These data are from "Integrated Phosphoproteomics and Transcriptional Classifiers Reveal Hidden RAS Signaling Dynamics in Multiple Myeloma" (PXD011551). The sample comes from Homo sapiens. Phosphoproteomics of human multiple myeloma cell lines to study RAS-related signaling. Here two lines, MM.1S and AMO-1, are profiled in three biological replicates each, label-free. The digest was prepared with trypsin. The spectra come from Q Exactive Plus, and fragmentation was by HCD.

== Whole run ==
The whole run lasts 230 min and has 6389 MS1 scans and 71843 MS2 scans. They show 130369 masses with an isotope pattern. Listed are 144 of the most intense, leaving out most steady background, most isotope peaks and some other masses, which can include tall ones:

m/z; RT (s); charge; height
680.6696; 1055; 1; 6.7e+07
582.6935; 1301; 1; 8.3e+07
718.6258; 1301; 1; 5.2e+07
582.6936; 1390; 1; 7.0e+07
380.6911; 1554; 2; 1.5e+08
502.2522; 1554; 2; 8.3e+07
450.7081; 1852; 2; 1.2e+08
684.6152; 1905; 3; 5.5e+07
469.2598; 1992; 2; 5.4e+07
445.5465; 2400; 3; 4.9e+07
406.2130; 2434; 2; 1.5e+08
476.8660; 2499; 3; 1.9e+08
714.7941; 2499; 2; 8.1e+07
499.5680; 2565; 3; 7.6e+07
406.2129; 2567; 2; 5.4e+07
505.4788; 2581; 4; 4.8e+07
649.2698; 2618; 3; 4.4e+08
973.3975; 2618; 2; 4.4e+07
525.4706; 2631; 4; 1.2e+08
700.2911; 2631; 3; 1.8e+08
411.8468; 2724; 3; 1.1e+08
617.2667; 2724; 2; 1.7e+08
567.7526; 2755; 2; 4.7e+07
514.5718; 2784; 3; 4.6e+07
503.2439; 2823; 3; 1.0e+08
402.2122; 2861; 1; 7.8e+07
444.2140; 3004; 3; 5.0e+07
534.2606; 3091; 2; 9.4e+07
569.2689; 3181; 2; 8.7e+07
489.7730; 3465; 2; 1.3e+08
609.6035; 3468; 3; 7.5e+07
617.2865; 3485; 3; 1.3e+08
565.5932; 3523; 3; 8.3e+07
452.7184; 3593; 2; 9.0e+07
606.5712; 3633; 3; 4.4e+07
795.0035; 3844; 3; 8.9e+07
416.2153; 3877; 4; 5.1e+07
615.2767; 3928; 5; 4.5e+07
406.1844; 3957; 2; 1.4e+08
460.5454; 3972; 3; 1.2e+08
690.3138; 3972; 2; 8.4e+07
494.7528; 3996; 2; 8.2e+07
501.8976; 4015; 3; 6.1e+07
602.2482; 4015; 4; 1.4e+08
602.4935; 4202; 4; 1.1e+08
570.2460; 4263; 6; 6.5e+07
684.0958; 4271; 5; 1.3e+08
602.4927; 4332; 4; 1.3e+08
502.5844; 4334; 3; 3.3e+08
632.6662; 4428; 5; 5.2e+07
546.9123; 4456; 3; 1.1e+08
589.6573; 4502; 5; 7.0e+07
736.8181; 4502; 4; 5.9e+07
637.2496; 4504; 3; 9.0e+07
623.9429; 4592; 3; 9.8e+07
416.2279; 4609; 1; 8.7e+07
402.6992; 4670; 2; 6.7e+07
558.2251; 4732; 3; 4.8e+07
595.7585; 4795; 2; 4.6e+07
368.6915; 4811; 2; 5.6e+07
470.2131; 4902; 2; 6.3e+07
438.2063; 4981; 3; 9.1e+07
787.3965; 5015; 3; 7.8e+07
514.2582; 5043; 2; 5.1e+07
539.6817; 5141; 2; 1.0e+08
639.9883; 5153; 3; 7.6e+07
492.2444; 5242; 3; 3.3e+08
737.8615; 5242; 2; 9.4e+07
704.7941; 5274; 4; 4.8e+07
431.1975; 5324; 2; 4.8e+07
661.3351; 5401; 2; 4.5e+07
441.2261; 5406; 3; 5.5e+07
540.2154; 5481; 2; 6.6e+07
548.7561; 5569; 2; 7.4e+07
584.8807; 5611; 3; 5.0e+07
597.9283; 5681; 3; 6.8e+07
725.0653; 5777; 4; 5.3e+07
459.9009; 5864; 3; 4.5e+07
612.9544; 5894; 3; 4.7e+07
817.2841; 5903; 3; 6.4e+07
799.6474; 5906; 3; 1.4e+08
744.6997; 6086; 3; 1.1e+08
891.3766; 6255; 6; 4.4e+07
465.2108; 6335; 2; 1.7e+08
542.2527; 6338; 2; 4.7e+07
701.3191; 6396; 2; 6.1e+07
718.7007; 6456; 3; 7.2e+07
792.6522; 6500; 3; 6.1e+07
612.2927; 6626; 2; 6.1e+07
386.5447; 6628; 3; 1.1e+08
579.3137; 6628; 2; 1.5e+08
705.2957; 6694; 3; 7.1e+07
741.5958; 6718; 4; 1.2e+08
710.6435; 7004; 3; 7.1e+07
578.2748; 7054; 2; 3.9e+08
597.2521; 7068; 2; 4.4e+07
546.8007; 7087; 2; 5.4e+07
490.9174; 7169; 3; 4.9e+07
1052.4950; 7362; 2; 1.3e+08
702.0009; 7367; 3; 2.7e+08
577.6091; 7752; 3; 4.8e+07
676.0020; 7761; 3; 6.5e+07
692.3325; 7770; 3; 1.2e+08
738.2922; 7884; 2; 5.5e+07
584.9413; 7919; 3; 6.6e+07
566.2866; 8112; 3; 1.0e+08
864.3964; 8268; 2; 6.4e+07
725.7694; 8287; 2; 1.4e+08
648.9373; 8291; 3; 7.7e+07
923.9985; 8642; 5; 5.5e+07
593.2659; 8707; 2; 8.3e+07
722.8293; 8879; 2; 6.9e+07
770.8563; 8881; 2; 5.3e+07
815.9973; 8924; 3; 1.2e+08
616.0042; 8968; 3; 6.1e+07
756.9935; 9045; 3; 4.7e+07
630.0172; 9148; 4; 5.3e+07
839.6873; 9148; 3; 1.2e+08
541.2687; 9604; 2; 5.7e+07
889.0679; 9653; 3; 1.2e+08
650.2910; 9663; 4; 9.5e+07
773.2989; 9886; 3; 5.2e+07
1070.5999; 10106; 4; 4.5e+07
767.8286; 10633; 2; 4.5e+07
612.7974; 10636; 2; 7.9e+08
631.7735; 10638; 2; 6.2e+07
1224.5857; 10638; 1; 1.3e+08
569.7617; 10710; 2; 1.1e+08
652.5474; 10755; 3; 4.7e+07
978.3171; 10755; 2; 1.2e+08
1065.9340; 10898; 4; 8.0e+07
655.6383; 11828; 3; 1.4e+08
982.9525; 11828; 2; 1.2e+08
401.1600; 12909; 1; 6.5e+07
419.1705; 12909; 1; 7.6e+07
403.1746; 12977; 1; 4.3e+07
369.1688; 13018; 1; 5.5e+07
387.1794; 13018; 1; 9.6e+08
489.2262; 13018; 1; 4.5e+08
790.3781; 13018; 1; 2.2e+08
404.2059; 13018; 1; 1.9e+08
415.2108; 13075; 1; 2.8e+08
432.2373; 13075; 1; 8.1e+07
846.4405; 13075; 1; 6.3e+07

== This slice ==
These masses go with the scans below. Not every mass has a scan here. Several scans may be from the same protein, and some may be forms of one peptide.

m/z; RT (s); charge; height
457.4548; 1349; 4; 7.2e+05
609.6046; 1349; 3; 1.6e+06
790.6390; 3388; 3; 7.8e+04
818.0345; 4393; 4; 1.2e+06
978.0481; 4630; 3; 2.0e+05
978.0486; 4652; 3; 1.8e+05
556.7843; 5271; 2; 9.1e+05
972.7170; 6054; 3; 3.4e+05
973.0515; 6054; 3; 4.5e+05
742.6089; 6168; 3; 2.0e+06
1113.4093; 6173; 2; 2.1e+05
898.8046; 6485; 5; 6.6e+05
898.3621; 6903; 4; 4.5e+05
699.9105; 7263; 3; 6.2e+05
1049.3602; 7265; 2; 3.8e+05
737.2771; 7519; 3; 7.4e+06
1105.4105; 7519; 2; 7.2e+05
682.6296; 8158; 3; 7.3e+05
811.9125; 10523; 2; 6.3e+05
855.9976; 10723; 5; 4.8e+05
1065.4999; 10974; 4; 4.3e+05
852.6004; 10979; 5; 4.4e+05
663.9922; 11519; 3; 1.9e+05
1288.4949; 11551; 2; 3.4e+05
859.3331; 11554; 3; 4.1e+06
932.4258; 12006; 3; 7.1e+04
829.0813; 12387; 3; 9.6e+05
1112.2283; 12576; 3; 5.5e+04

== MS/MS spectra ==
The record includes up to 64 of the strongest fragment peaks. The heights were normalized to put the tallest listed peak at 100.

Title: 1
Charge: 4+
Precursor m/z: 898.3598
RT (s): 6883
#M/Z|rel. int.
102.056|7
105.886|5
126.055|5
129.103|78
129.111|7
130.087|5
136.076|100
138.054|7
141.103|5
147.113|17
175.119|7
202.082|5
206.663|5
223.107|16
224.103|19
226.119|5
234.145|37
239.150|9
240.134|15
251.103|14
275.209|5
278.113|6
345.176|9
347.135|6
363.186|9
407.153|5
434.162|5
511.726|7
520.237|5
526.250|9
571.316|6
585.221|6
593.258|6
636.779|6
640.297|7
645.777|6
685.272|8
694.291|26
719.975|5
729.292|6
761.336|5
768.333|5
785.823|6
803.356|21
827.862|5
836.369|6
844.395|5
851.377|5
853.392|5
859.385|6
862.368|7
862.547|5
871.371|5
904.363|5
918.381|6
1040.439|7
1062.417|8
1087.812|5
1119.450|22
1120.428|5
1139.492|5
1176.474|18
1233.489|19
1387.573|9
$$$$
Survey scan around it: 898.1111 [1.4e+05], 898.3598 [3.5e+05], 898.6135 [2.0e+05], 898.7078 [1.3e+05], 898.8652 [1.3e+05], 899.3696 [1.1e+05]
Likeliest peptide: QKGYNHGQGSYSYSNSYNS[Phospho]PGGGGGSDYNYESK selected as M+1
Estimated probability: 65%
Lower-ranked matches: QKGYNHGQGS[Phospho]YSYSNSYNSPGGGGGSDYNYESK selected as M+1 - 10%
The site of the modification is ambiguous.
Assigned peaks for the first candidate: 147.113 [y1], 234.145 [y2], 363.186 [y3], 526.250 [y4], 640.297 [y5], 803.356 [y6], 918.381 [y7], 1119.450 [y10], 1176.474 [y11], 1233.489 [y12], 1387.573 [y14], 694.291 [y14²⁺], 836.369 [b15²⁺], 129.103 [y1-H2O], 130.087 [y1-NH3], 345.176 [y3-H2O], 785.823 [y16-H3PO4²⁺], 239.150 [b2-H2O], 240.134 [b2-NH3], 768.333 [b7-NH3], 1040.439 [b10-NH3], 520.237 [b10-H2O²⁺], 871.371 [b16-NH3²⁺], 202.082 [internal SN], 223.107 [internal SY-CO], 251.103 [internal SY], 278.113 [internal YN], 407.153 [internal NYE], 102.056 [Imm-E], 136.076 [Imm-Y]

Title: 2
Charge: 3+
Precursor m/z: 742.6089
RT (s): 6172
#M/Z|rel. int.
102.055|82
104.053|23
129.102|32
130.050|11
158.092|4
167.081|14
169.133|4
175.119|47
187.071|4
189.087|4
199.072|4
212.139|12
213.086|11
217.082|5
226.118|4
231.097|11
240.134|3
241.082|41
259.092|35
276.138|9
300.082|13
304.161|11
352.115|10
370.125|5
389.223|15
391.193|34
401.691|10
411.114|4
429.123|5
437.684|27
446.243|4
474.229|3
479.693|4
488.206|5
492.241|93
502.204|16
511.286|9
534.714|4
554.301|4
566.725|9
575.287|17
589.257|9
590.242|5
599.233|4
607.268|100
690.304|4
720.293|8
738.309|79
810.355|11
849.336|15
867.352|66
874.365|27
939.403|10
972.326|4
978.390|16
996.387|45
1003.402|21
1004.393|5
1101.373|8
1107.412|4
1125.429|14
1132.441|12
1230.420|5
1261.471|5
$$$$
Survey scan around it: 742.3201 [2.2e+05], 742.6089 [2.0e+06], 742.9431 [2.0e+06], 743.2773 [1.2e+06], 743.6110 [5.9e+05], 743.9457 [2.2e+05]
Likeliest peptide: KM[Oxidation]LGEDS[Phospho]DEEEEMDTSER
Estimated probability: 99%
Assigned peaks: 175.119 [y1], 304.161 [y2], 391.193 [y3], 492.241 [y4], 607.268 [y5], 738.309 [y6], 867.352 [y7], 996.387 [y8], 1125.429 [y9], 276.138 [b2], 389.223 [b3], 446.243 [b4], 575.287 [b5], 690.304 [b6], 972.326 [b8], 1101.373 [b9], 1230.420 [b10], 158.092 [y1-NH3], 474.229 [y4-H2O], 589.257 [y5-H2O], 590.242 [y5-NH3], 720.293 [y6-H2O], 849.336 [y7-H2O], 978.390 [y8-H2O], 1107.412 [y9-H2O], 212.139 [b2-CH4SO], 511.286 [b5-CH4SO], 874.365 [b8-H3PO4], 437.684 [b8-H3PO4²⁺], 1003.402 [b9-H3PO4], 502.204 [b9-H3PO4²⁺], 1132.441 [b10-H3PO4], 566.725 [b10-H3PO4²⁺], 187.071 [internal GE], 189.087 [internal TS], 199.072 [internal DT-H2O], 217.082 [internal DT], 231.097 [internal EE-CO], 241.082 [internal EE-H2O], 259.092 [internal EE], 102.055 [Imm-E], 104.053 [Imm-M]

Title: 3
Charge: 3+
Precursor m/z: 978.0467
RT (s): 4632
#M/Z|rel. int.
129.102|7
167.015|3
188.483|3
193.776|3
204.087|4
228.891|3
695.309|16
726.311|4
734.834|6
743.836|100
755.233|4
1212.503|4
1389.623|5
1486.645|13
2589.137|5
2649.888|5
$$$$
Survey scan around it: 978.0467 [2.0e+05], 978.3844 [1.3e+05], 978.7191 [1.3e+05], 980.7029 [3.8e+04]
Likeliest peptide: GSSEQAES[Phospho]DNM[Oxidation]DVPPEDDSKEGAGEQK
Estimated probability: 20%
Lower-ranked matches: GSS[Phospho]EQAESDNM[Oxidation]DVPPEDDSKEGAGEQK - 20%; GS[Phospho]SEQAESDNM[Oxidation]DVPPEDDSKEGAGEQK - 20%
The site of the modification is ambiguous.
Assigned peaks for the first candidate: 1389.623 [y13], 695.309 [y13²⁺], 1486.645 [y14], 743.836 [y14²⁺], 129.102 [y1-H2O], 734.834 [y14-H2O²⁺]

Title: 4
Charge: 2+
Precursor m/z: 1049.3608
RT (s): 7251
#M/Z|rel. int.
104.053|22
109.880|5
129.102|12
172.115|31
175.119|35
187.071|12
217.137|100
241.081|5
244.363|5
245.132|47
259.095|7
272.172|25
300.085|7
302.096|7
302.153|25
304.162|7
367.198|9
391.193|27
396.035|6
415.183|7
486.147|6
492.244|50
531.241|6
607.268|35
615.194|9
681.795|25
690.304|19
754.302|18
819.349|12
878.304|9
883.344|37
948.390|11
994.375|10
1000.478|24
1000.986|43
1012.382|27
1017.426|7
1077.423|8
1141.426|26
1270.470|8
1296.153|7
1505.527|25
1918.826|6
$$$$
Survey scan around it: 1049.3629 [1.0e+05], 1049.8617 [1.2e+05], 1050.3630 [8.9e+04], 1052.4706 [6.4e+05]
Relative to scan 2, the neutral mass is about 128.10 Da lighter. Shared peaks include that scan's y1, y2, y3, y4 and y5.
Likeliest peptide: MLGEDS[Phospho]DEEEEM[Oxidation]DTSER
Estimated probability: 99%
Assigned peaks: 175.119 [y1], 304.162 [y2], 391.193 [y3], 492.244 [y4], 607.268 [y5], 754.302 [y6], 883.344 [y7], 1012.382 [y8], 1141.426 [y9], 1270.470 [y10], 245.132 [b2], 302.153 [b3], 690.304 [y6-CH4SO], 819.349 [y7-CH4SO], 948.390 [y8-CH4SO], 994.375 [y8-H2O], 878.304 [y15-H3PO4²⁺], 217.137 [a2], 187.071 [internal GE], 302.096 [internal GED], 415.183 [internal LGED], 104.053 [Imm-M]

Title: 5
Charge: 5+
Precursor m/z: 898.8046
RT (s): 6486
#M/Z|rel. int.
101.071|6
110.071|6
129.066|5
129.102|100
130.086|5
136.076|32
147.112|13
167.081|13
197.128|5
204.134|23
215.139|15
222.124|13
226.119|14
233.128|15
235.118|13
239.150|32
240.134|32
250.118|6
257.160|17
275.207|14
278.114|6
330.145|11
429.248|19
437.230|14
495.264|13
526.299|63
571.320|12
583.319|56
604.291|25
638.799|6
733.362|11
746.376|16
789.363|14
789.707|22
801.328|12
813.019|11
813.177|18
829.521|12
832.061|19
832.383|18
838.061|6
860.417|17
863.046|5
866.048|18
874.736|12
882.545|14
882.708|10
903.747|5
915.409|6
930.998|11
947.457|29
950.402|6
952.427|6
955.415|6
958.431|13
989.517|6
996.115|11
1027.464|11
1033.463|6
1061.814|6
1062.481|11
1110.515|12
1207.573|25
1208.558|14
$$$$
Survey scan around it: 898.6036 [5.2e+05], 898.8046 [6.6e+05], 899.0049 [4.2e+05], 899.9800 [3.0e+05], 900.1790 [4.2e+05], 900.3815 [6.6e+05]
Likeliest peptide: KQPHGGQQKPSYGSGYQSHQGQQQSYNQS[Phospho]PYSNYGPPQGK selected as M+2
Estimated probability: 75%
Assigned peaks: 147.112 [y1], 204.134 [y2], 429.248 [y4], 526.299 [y5], 583.319 [y6], 746.376 [y7], 860.417 [y8], 947.457 [y9], 1110.515 [y10], 1207.573 [y11], 604.291 [y11²⁺], 257.160 [b2], 733.362 [b7], 989.517 [b9], 495.264 [b9²⁺], 789.363 [b22³⁺], 832.061 [b23³⁺], 874.736 [b24³⁺], 903.747 [b25³⁺], 996.115 [b27³⁺], 129.102 [y1-H2O], 130.086 [y1-NH3], 638.799 [y12-H3PO4²⁺], 239.150 [b2-H2O], 240.134 [b2-NH3], 226.119 [internal QP], 235.118 [internal PH], 250.118 [internal YN-CO], 278.114 [internal YN], 101.071 [Imm-Q], 110.071 [Imm-H], 136.076 [Imm-Y]

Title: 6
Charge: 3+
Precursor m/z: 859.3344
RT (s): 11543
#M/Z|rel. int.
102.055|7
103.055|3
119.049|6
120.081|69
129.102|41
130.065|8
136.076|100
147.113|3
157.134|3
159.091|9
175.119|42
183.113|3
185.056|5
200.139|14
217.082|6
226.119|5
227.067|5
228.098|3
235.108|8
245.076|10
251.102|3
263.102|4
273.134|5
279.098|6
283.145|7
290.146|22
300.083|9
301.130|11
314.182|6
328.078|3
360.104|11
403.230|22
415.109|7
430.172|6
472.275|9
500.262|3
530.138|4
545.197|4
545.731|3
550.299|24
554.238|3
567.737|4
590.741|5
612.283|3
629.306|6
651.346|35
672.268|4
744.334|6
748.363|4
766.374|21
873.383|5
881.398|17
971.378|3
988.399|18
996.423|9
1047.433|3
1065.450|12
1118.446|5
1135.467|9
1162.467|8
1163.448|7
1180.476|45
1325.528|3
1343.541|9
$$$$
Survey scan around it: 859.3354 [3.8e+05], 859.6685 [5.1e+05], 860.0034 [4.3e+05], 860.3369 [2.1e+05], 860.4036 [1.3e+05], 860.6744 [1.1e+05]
Likeliest peptide: AKNWEDEDFYDS[Phospho]DDDTFLDR
Estimated probability: 99%
Assigned peaks: 175.119 [y1], 290.146 [y2], 403.230 [y3], 550.299 [y4], 651.346 [y5], 766.374 [y6], 881.398 [y7], 996.423 [y8], 200.139 [b2], 314.182 [b3], 500.262 [b4], 629.306 [b5], 744.334 [b6], 873.383 [b7], 988.399 [b8], 1135.467 [b9], 748.363 [y6-H2O], 1065.450 [y9-H3PO4], 1180.476 [y10-H3PO4], 590.741 [y10-H3PO4²⁺], 1343.541 [y11-H3PO4], 672.268 [y11-H3PO4²⁺], 183.113 [b2-NH3], 612.283 [b5-NH3], 971.378 [b8-NH3], 1118.446 [b9-NH3], 217.082 [internal DT], 227.067 [internal ED-H2O], 235.108 [internal DF-CO], 245.076 [internal ED], 251.102 [internal YD-CO], 263.102 [internal DF], 273.134 [internal NW-CO], 279.098 [internal YD], 301.130 [internal NW], 360.104 [internal DED], 430.172 [internal NWE], 545.197 [internal NWED], 102.055 [Imm-E], 120.081 [Imm-F], 136.076 [Imm-Y], 159.091 [Imm-W]

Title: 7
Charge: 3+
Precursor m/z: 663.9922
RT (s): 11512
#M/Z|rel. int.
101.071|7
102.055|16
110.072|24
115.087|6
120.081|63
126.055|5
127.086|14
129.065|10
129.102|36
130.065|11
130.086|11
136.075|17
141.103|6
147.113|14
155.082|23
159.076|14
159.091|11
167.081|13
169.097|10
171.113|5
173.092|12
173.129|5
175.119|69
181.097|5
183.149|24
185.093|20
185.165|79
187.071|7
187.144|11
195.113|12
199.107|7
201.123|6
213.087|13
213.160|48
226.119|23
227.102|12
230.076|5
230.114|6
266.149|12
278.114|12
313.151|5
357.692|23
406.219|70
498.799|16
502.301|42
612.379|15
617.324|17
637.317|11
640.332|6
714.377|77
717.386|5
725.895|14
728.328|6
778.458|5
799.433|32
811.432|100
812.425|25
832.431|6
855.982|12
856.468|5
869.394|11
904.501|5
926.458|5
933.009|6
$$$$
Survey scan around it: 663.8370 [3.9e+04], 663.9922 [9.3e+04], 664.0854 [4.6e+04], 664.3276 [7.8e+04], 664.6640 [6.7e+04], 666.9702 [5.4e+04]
Likeliest peptide: VLAGETLS[Phospho]VNDPPDVLDR
Estimated probability: 75%
Lower-ranked matches: VLAGET[Phospho]LSVNDPPDVLDR - 15%
The site of the modification is ambiguous.
Assigned peaks for the first candidate: 175.119 [y1], 502.301 [y4], 617.324 [y5], 714.377 [y6], 357.692 [y6²⁺], 811.432 [y7], 406.219 [y7²⁺], 926.458 [y8], 213.160 [b2], 185.165 [a2], 101.071 [internal AG-CO], 129.065 [internal AG], 159.076 [internal GE-CO], 185.093 [internal DP-CO], 187.071 [internal GE], 195.113 [internal PP], 213.087 [internal DP], 230.076 [internal ND], 637.317 [internal PPDVLD], 102.055 [Imm-E]

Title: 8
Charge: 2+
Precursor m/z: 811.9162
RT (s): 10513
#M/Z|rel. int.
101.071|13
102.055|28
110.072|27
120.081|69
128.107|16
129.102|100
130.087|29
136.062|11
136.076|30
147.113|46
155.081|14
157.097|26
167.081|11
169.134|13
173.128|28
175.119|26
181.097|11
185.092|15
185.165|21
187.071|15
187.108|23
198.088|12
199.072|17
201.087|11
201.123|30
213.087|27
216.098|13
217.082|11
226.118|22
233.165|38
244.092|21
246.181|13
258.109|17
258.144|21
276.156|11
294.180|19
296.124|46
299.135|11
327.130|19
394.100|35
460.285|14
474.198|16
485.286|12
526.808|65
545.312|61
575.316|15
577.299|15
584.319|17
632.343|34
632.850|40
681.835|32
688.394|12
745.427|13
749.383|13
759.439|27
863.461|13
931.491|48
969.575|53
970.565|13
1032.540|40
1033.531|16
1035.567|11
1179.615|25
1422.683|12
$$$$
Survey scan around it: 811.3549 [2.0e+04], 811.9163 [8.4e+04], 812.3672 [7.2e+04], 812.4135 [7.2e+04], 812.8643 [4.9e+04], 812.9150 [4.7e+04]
Likeliest peptide: LFPDT[Phospho]PLALDANKK
Estimated probability: 99%
Assigned peaks: 147.113 [y1], 460.285 [y4], 575.316 [y5], 688.394 [y6], 759.439 [y7], 969.575 [y9], 485.286 [y9²⁺], 681.835 [y12²⁺], 129.102 [y1-H2O], 130.087 [y1-NH3], 526.808 [y10-H3PO4²⁺], 584.319 [y11-H3PO4²⁺], 632.850 [y12-H3PO4²⁺], 233.165 [a2], 394.100 [internal PDT[Phospho]], 120.081 [Imm-F]

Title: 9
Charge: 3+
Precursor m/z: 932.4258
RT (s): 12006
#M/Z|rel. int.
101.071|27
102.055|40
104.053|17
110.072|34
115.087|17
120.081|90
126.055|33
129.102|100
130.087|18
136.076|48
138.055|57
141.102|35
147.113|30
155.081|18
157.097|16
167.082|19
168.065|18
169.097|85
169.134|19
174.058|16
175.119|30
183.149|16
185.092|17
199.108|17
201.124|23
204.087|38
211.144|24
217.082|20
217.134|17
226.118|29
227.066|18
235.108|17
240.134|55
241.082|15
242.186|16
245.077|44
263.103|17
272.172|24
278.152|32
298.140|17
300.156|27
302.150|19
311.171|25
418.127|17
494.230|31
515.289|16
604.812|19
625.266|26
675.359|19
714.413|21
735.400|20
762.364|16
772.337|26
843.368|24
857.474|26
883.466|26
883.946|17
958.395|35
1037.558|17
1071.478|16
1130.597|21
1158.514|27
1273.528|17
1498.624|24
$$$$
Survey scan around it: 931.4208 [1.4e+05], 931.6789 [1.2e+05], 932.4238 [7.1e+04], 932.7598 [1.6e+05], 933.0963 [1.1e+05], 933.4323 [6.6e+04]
Likeliest peptide: LKASSQVLSESPS[Phospho]QDSLDAFMSEMK
Estimated probability: 45%
Lower-ranked matches: LKASSQVLSES[Phospho]PSQDSLDAFMSEMK - 30%; LKASSQVLS[Phospho]ESPSQDSLDAFMSEMK - 20%
The site of the modification is ambiguous.
Assigned peaks for the first candidate: 147.113 [y1], 278.152 [y2], 494.230 [y4], 625.266 [y5], 772.337 [y6], 843.368 [y7], 958.395 [y8], 1071.478 [y9], 1158.514 [y10], 1273.528 [y11], 242.186 [b2], 714.413 [b7], 1130.597 [b11], 129.102 [y1-H2O], 130.087 [y1-NH3], 300.156 [internal LDA], 101.071 [Imm-Q], 102.055 [Imm-E], 104.053 [Imm-M], 120.081 [Imm-F]

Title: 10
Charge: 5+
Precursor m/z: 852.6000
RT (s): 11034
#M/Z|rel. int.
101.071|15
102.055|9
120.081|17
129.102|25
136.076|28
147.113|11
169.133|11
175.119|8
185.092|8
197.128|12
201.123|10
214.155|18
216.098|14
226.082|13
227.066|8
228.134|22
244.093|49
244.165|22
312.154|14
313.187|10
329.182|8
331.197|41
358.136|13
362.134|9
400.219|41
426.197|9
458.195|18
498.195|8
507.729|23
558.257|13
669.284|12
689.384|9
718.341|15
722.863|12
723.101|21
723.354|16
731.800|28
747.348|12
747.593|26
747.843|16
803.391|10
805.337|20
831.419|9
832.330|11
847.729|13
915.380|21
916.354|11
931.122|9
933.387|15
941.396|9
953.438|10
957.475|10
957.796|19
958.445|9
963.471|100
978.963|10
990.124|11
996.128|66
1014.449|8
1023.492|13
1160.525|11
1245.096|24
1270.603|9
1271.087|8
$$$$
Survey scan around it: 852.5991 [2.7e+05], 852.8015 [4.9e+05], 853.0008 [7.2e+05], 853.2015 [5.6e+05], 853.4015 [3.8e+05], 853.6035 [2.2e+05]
Likeliest peptide: NENPVDYTVQIPPSTTYAITPMKRPMEEDGEEKS[Phospho]PSK
Estimated probability: 85%
Assigned peaks: 147.113 [y1], 331.197 [y3], 498.195 [y4], 941.396 [y8], 996.128 [y26³⁺], 244.093 [b2], 358.136 [b3], 669.284 [b6], 933.387 [b8], 1160.525 [b10], 129.102 [y1-H2O], 313.187 [y3-H2O], 400.219 [y4-H3PO4], 329.182 [y6-H3PO4²⁺], 958.445 [y9-H3PO4], 978.963 [y17-H3PO4²⁺], 226.082 [b2-H2O], 227.066 [b2-NH3], 915.380 [b8-H2O], 1014.449 [b9-H2O], 216.098 [a2], 312.154 [internal PVD], 426.197 [internal NPVD], 101.071 [Imm-Q], 102.055 [Imm-E], 136.076 [Imm-Y]

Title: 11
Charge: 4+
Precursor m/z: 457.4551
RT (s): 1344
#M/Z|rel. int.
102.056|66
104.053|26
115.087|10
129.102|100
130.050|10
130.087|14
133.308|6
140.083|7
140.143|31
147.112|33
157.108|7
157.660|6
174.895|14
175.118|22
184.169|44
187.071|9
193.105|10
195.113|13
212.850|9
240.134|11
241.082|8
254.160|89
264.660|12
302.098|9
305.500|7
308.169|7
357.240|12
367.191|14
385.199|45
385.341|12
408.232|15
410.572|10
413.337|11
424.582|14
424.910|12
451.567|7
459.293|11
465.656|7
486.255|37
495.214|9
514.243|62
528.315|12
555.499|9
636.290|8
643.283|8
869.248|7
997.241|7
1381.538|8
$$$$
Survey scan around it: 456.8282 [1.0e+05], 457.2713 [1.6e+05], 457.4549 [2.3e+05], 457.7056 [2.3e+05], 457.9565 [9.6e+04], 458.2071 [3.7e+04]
Likeliest peptide: RPMEEDGEEKS[Phospho]PSKK
Estimated probability: 95%
Assigned peaks: 147.112 [y1], 459.293 [y4], 254.160 [b2], 385.199 [b3], 193.105 [b3²⁺], 514.243 [b4], 643.283 [b5], 129.102 [y1-H2O], 130.087 [y1-NH3], 528.315 [y5-H3PO4], 264.660 [y5-H3PO4²⁺], 486.255 [y9-H3PO4²⁺], 367.191 [b3-H2O], 187.071 [internal GE], 302.098 [internal EDG], 102.056 [Imm-E], 104.053 [Imm-M]

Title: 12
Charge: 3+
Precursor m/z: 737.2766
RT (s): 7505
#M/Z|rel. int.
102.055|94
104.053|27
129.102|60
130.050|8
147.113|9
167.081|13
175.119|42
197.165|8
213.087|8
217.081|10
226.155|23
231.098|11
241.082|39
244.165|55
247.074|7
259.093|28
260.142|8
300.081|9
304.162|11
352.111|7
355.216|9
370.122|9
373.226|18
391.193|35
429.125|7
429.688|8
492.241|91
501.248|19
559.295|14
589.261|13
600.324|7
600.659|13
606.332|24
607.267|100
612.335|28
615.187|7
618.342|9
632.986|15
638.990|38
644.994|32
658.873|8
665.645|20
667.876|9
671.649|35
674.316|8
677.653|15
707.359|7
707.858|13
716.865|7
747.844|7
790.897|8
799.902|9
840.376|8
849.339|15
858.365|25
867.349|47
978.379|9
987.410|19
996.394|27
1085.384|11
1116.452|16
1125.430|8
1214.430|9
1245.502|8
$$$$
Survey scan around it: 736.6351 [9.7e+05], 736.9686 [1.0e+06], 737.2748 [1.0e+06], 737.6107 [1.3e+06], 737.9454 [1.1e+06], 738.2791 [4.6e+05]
Compared with scan 2, this peptide measures about 16.00 Da lighter. Shared peaks include scan 2's y1, y2, y3, y4, y5, y7, y8 and y9. Moved by the same mass: that scan's b2 to 260.142, b3 to 373.226, b5 to 559.295, b6 to 674.316, b9 to 1085.384.
Likeliest peptide: KMLGEDS[Phospho]DEEEEMDTSER
Estimated probability: 99%
Assigned peaks: 175.119 [y1], 304.162 [y2], 391.193 [y3], 492.241 [y4], 607.267 [y5], 867.349 [y7], 996.394 [y8], 1125.430 [y9], 260.142 [b2], 373.226 [b3], 559.295 [b5], 674.316 [b6], 1085.384 [b9], 1214.430 [b10], 589.261 [y5-H2O], 849.339 [y7-H2O], 978.379 [y8-H2O], 355.216 [b3-H2O], 858.365 [b8-H3PO4], 429.688 [b8-H3PO4²⁺], 987.410 [b9-H3PO4], 1116.452 [b10-H3PO4], 1245.502 [b11-H3PO4], 217.081 [internal DT], 231.098 [internal EE-CO], 241.082 [internal EE-H2O], 247.074 [internal MD], 259.093 [internal EE], 102.055 [Imm-E], 104.053 [Imm-M]

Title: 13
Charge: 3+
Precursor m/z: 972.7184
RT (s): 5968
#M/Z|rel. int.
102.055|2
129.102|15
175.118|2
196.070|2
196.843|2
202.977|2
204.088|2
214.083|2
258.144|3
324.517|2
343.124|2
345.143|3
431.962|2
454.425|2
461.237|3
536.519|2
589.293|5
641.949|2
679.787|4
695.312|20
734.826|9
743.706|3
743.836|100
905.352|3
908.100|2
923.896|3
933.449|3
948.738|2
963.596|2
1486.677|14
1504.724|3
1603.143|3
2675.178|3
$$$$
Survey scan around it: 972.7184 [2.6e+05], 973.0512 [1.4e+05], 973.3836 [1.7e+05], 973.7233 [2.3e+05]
Likeliest peptide: GSS[Phospho]EQAESDNMDVPPEDDSKEGAGEQK
Estimated probability: 35%
Lower-ranked matches: GSSEQAES[Phospho]DNMDVPPEDDSKEGAGEQK - 30%; GS[Phospho]SEQAESDNMDVPPEDDSKEGAGEQK - 25%
The site of the modification is ambiguous.
Assigned peaks for the first candidate: 461.237 [y4], 589.293 [y6], 933.449 [y9], 695.312 [y13²⁺], 1486.677 [y14], 743.836 [y14²⁺], 129.102 [y1-H2O], 258.144 [y2-NH3], 734.826 [y14-H2O²⁺], 214.083 [b3-H3PO4], 343.124 [b4-H3PO4], 102.055 [Imm-E]

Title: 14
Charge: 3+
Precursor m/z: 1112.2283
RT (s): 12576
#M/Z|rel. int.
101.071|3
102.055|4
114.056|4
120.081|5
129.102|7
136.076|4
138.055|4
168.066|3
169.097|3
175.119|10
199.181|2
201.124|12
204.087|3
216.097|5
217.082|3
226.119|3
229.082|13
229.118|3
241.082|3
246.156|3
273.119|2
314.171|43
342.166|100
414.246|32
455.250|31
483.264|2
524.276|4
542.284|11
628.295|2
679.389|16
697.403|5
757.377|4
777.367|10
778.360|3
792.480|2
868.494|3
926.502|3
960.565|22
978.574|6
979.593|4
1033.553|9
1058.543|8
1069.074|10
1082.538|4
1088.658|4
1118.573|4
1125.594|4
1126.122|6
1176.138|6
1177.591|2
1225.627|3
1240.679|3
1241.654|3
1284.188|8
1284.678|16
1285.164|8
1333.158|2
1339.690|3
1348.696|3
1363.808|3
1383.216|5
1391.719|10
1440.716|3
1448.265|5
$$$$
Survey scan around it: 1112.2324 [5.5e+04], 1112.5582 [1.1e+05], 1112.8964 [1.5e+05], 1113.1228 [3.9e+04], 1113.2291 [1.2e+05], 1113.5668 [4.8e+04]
Likeliest peptide: [Acetyl]-ADILSQSETLASQDLSGDFKKPALPVS[Phospho]PAAR
Estimated probability: 99%
Assigned peaks: 175.119 [y1], 246.156 [y2], 414.246 [y4], 777.367 [y7], 1058.543 [y10], 1082.538 [y20²⁺], 1333.158 [y25²⁺], 1440.716 [y27²⁺], 114.056 [b1], 229.082 [b2], 342.166 [b3], 455.250 [b4], 542.284 [b5], 757.377 [b7], 483.264 [y5-H3PO4], 679.389 [y7-H3PO4], 792.480 [y8-H3PO4], 960.565 [y10-H3PO4], 1088.658 [y11-H3PO4], 1363.808 [y13-H3PO4], 868.494 [y17-H3PO4²⁺], 1033.553 [y20-H3PO4²⁺], 1069.074 [y21-H3PO4²⁺], 1176.138 [y23-H3PO4²⁺], 1240.679 [y24-H3PO4²⁺], 1284.188 [y25-H3PO4²⁺], 1391.719 [y27-H3PO4²⁺], 1448.265 [y28-H3PO4²⁺], 524.276 [b5-H2O], 314.171 [a3], 169.097 [internal PA], 201.124 [internal LS], 216.097 [internal SQ], 217.082 [internal SE], 229.118 [internal DI], 101.071 [Imm-Q], 102.055 [Imm-E], 120.081 [Imm-F]

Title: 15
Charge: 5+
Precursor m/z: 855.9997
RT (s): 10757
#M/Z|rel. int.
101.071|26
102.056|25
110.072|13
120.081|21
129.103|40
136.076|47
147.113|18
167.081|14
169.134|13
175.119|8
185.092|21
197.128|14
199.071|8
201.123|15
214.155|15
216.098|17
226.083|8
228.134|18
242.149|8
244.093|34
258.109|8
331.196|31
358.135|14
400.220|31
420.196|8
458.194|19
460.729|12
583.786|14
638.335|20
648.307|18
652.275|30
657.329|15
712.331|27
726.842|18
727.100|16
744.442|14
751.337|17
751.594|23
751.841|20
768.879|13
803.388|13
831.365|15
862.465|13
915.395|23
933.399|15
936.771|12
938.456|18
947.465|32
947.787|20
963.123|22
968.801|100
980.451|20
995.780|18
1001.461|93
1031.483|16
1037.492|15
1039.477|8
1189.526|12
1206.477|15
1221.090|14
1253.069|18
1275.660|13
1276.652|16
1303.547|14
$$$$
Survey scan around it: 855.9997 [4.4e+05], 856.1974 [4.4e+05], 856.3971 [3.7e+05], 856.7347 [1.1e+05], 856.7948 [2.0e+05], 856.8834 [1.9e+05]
Likeliest peptide: NENPVDYTVQIPPSTTYAITPM[Oxidation]KRPMEEDGEEKS[Phospho]PSK selected as M+1
Estimated probability: 70%
Assigned peaks: 147.113 [y1], 331.196 [y3], 936.771 [y24³⁺], 1001.461 [y26³⁺], 244.093 [b2], 358.135 [b3], 933.399 [b8], 129.103 [y1-H2O], 400.220 [y4-H3PO4], 1037.492 [y18-H3PO4²⁺], 226.083 [b2-H2O], 915.395 [b8-H2O], 216.098 [a2], 101.071 [Imm-Q], 102.056 [Imm-E], 136.076 [Imm-Y]

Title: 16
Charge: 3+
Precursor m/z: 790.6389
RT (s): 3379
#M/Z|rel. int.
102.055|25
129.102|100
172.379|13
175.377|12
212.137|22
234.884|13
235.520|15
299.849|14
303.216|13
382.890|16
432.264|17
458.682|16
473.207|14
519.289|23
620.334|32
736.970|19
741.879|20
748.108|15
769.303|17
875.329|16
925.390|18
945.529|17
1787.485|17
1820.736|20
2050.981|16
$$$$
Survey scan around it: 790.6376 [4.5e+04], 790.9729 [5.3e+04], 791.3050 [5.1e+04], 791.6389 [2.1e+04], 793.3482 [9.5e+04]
Likeliest peptide: KM[Oxidation]LGEDS[Phospho]DEEEEM[Oxidation]DTSERK
Estimated probability: 55%
Assigned peaks: 303.216 [y2], 432.264 [y3], 519.289 [y4], 620.334 [y5], 129.102 [y1-H2O], 212.137 [b2-CH4SO], 769.303 [precursor-CH4SO³⁺], 102.055 [Imm-E]

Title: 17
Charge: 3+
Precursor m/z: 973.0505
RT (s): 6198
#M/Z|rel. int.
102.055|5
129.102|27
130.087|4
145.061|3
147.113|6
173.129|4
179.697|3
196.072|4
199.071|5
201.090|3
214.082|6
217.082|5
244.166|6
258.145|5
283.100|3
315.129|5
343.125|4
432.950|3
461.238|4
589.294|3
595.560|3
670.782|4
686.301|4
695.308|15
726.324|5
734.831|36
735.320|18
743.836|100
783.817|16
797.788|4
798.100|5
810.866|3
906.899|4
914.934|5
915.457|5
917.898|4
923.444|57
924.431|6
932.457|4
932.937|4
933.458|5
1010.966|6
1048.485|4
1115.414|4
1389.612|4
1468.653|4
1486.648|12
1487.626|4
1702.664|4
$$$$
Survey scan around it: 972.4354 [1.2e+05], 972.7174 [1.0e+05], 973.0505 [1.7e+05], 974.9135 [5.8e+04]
Likeliest peptide: GSS[Phospho]EQAESDNMDVPPEDDSKEGAGEQK selected as M+1
Estimated probability: 40%
Lower-ranked matches: GSSEQAES[Phospho]DNMDVPPEDDSKEGAGEQK selected as M+1 - 35%; GS[Phospho]SEQAESDNMDVPPEDDSKEGAGEQK selected as M+1 - 5%
The site of the modification is ambiguous.
Assigned peaks for the first candidate: 147.113 [y1], 461.238 [y4], 589.294 [y6], 933.458 [y9], 1048.485 [y10], 1389.612 [y13], 695.308 [y13²⁺], 1486.648 [y14], 743.836 [y14²⁺], 145.061 [b2], 129.102 [y1-H2O], 130.087 [y1-NH3], 258.145 [y2-NH3], 915.457 [y9-H2O], 686.301 [y13-H2O²⁺], 1468.653 [y14-H2O], 734.831 [y14-H2O²⁺], 735.320 [y14-NH3²⁺], 214.082 [b3-H3PO4], 343.125 [b4-H3PO4], 199.071 [internal ES-H2O], 217.082 [internal ES], 315.129 [internal GEQ], 102.055 [Imm-E]

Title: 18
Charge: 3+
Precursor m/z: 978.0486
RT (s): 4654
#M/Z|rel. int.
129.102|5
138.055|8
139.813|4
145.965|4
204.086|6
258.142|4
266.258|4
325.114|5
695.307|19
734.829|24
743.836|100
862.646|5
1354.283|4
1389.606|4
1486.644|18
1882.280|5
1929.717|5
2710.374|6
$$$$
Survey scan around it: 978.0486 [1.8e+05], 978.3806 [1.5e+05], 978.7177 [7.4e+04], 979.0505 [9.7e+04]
Likeliest peptide: GSSEQAES[Phospho]DNM[Oxidation]DVPPEDDSKEGAGEQK
Estimated probability: 20%
Lower-ranked matches: GSS[Phospho]EQAESDNM[Oxidation]DVPPEDDSKEGAGEQK - 20%; GS[Phospho]SEQAESDNM[Oxidation]DVPPEDDSKEGAGEQK - 20%
The site of the modification is ambiguous.
Assigned peaks for the first candidate: 1389.606 [y13], 695.307 [y13²⁺], 1486.644 [y14], 743.836 [y14²⁺], 129.102 [y1-H2O], 258.142 [y2-NH3], 734.829 [y14-H2O²⁺]

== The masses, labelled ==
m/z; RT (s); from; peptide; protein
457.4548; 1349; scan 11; RPMEEDGEEKS[Phospho]PSKK; ILF3
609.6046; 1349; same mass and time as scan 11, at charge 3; RPMEEDGEEKS[Phospho]PSKK; ILF3
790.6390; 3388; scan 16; KM[Oxidation]LGEDS[Phospho]DEEEEM[Oxidation]DTSERK (uncertain); SLC4A1AP, if the peptide is right
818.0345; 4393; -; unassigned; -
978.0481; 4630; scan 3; GSSEQAES[Phospho]DNM[Oxidation]DVPPEDDSKEGAGEQK (only a guess); ILF3, if the peptide is right
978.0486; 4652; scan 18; GSSEQAES[Phospho]DNM[Oxidation]DVPPEDDSKEGAGEQK (only a guess); ILF3, if the peptide is right
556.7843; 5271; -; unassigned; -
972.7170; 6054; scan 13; GSS[Phospho]EQAESDNMDVPPEDDSKEGAGEQK (site uncertain); ILF3
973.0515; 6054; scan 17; GSS[Phospho]EQAESDNMDVPPEDDSKEGAGEQK selected as M+1 (site uncertain); ILF3
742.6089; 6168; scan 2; KM[Oxidation]LGEDS[Phospho]DEEEEMDTSER; SLC4A1AP
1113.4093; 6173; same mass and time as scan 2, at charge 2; KM[Oxidation]LGEDS[Phospho]DEEEEMDTSER; SLC4A1AP
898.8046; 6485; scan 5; KQPHGGQQKPSYGSGYQSHQGQQQSYNQS[Phospho]PYSNYGPPQGK selected as M+2 (uncertain); ILF3, if the peptide is right
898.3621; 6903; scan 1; QKGYNHGQGSYSYSNSYNS[Phospho]PGGGGGSDYNYESK selected as M+1 (uncertain); ILF3, if the peptide is right
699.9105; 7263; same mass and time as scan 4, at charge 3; MLGEDS[Phospho]DEEEEM[Oxidation]DTSER; SLC4A1AP
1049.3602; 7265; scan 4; MLGEDS[Phospho]DEEEEM[Oxidation]DTSER; SLC4A1AP
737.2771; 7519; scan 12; KMLGEDS[Phospho]DEEEEMDTSER; SLC4A1AP
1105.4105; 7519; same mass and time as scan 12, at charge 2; KMLGEDS[Phospho]DEEEEMDTSER; SLC4A1AP
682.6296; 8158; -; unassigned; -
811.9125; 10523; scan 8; LFPDT[Phospho]PLALDANKK; ILF3
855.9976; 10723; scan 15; NENPVDYTVQIPPSTTYAITPM[Oxidation]KRPMEEDGEEKS[Phospho]PSK selected as M+1 (uncertain); ILF3, if the peptide is right
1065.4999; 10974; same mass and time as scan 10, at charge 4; NENPVDYTVQIPPSTTYAITPMKRPMEEDGEEKS[Phospho]PSK; ILF3
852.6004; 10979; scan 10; NENPVDYTVQIPPSTTYAITPMKRPMEEDGEEKS[Phospho]PSK; ILF3
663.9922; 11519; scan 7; VLAGETLS[Phospho]VNDPPDVLDR (site uncertain); ILF3
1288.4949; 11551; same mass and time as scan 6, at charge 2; AKNWEDEDFYDS[Phospho]DDDTFLDR; SLC4A1AP
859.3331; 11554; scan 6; AKNWEDEDFYDS[Phospho]DDDTFLDR; SLC4A1AP
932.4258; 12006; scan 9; LKASSQVLSESPS[Phospho]QDSLDAFMSEMK (site uncertain); SLC4A1AP
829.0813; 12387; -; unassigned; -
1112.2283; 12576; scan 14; [Acetyl]-ADILSQSETLASQDLSGDFKKPALPVS[Phospho]PAAR; SLC4A1AP

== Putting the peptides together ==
- Scans 2, 4, 6, 9, 12 and 14: 5 peptides of Kanadaptin (SLC4A1AP, Q9BWU0). These scans cover residues 2-32, 252-269, 401-420 and 466-490 of its 742 residues. Scan 16 may belong here too.
- Scans 7, 8, 10, 11, 13 and 17: 5 peptides of Interleukin enhancer-binding factor 3 (ILF3, Q12906). These scans cover residues 55-81, 183-200, 349-386 and 588-601 of its 894 residues. Scans 1, 3, 5, 15 and 18 may belong here too.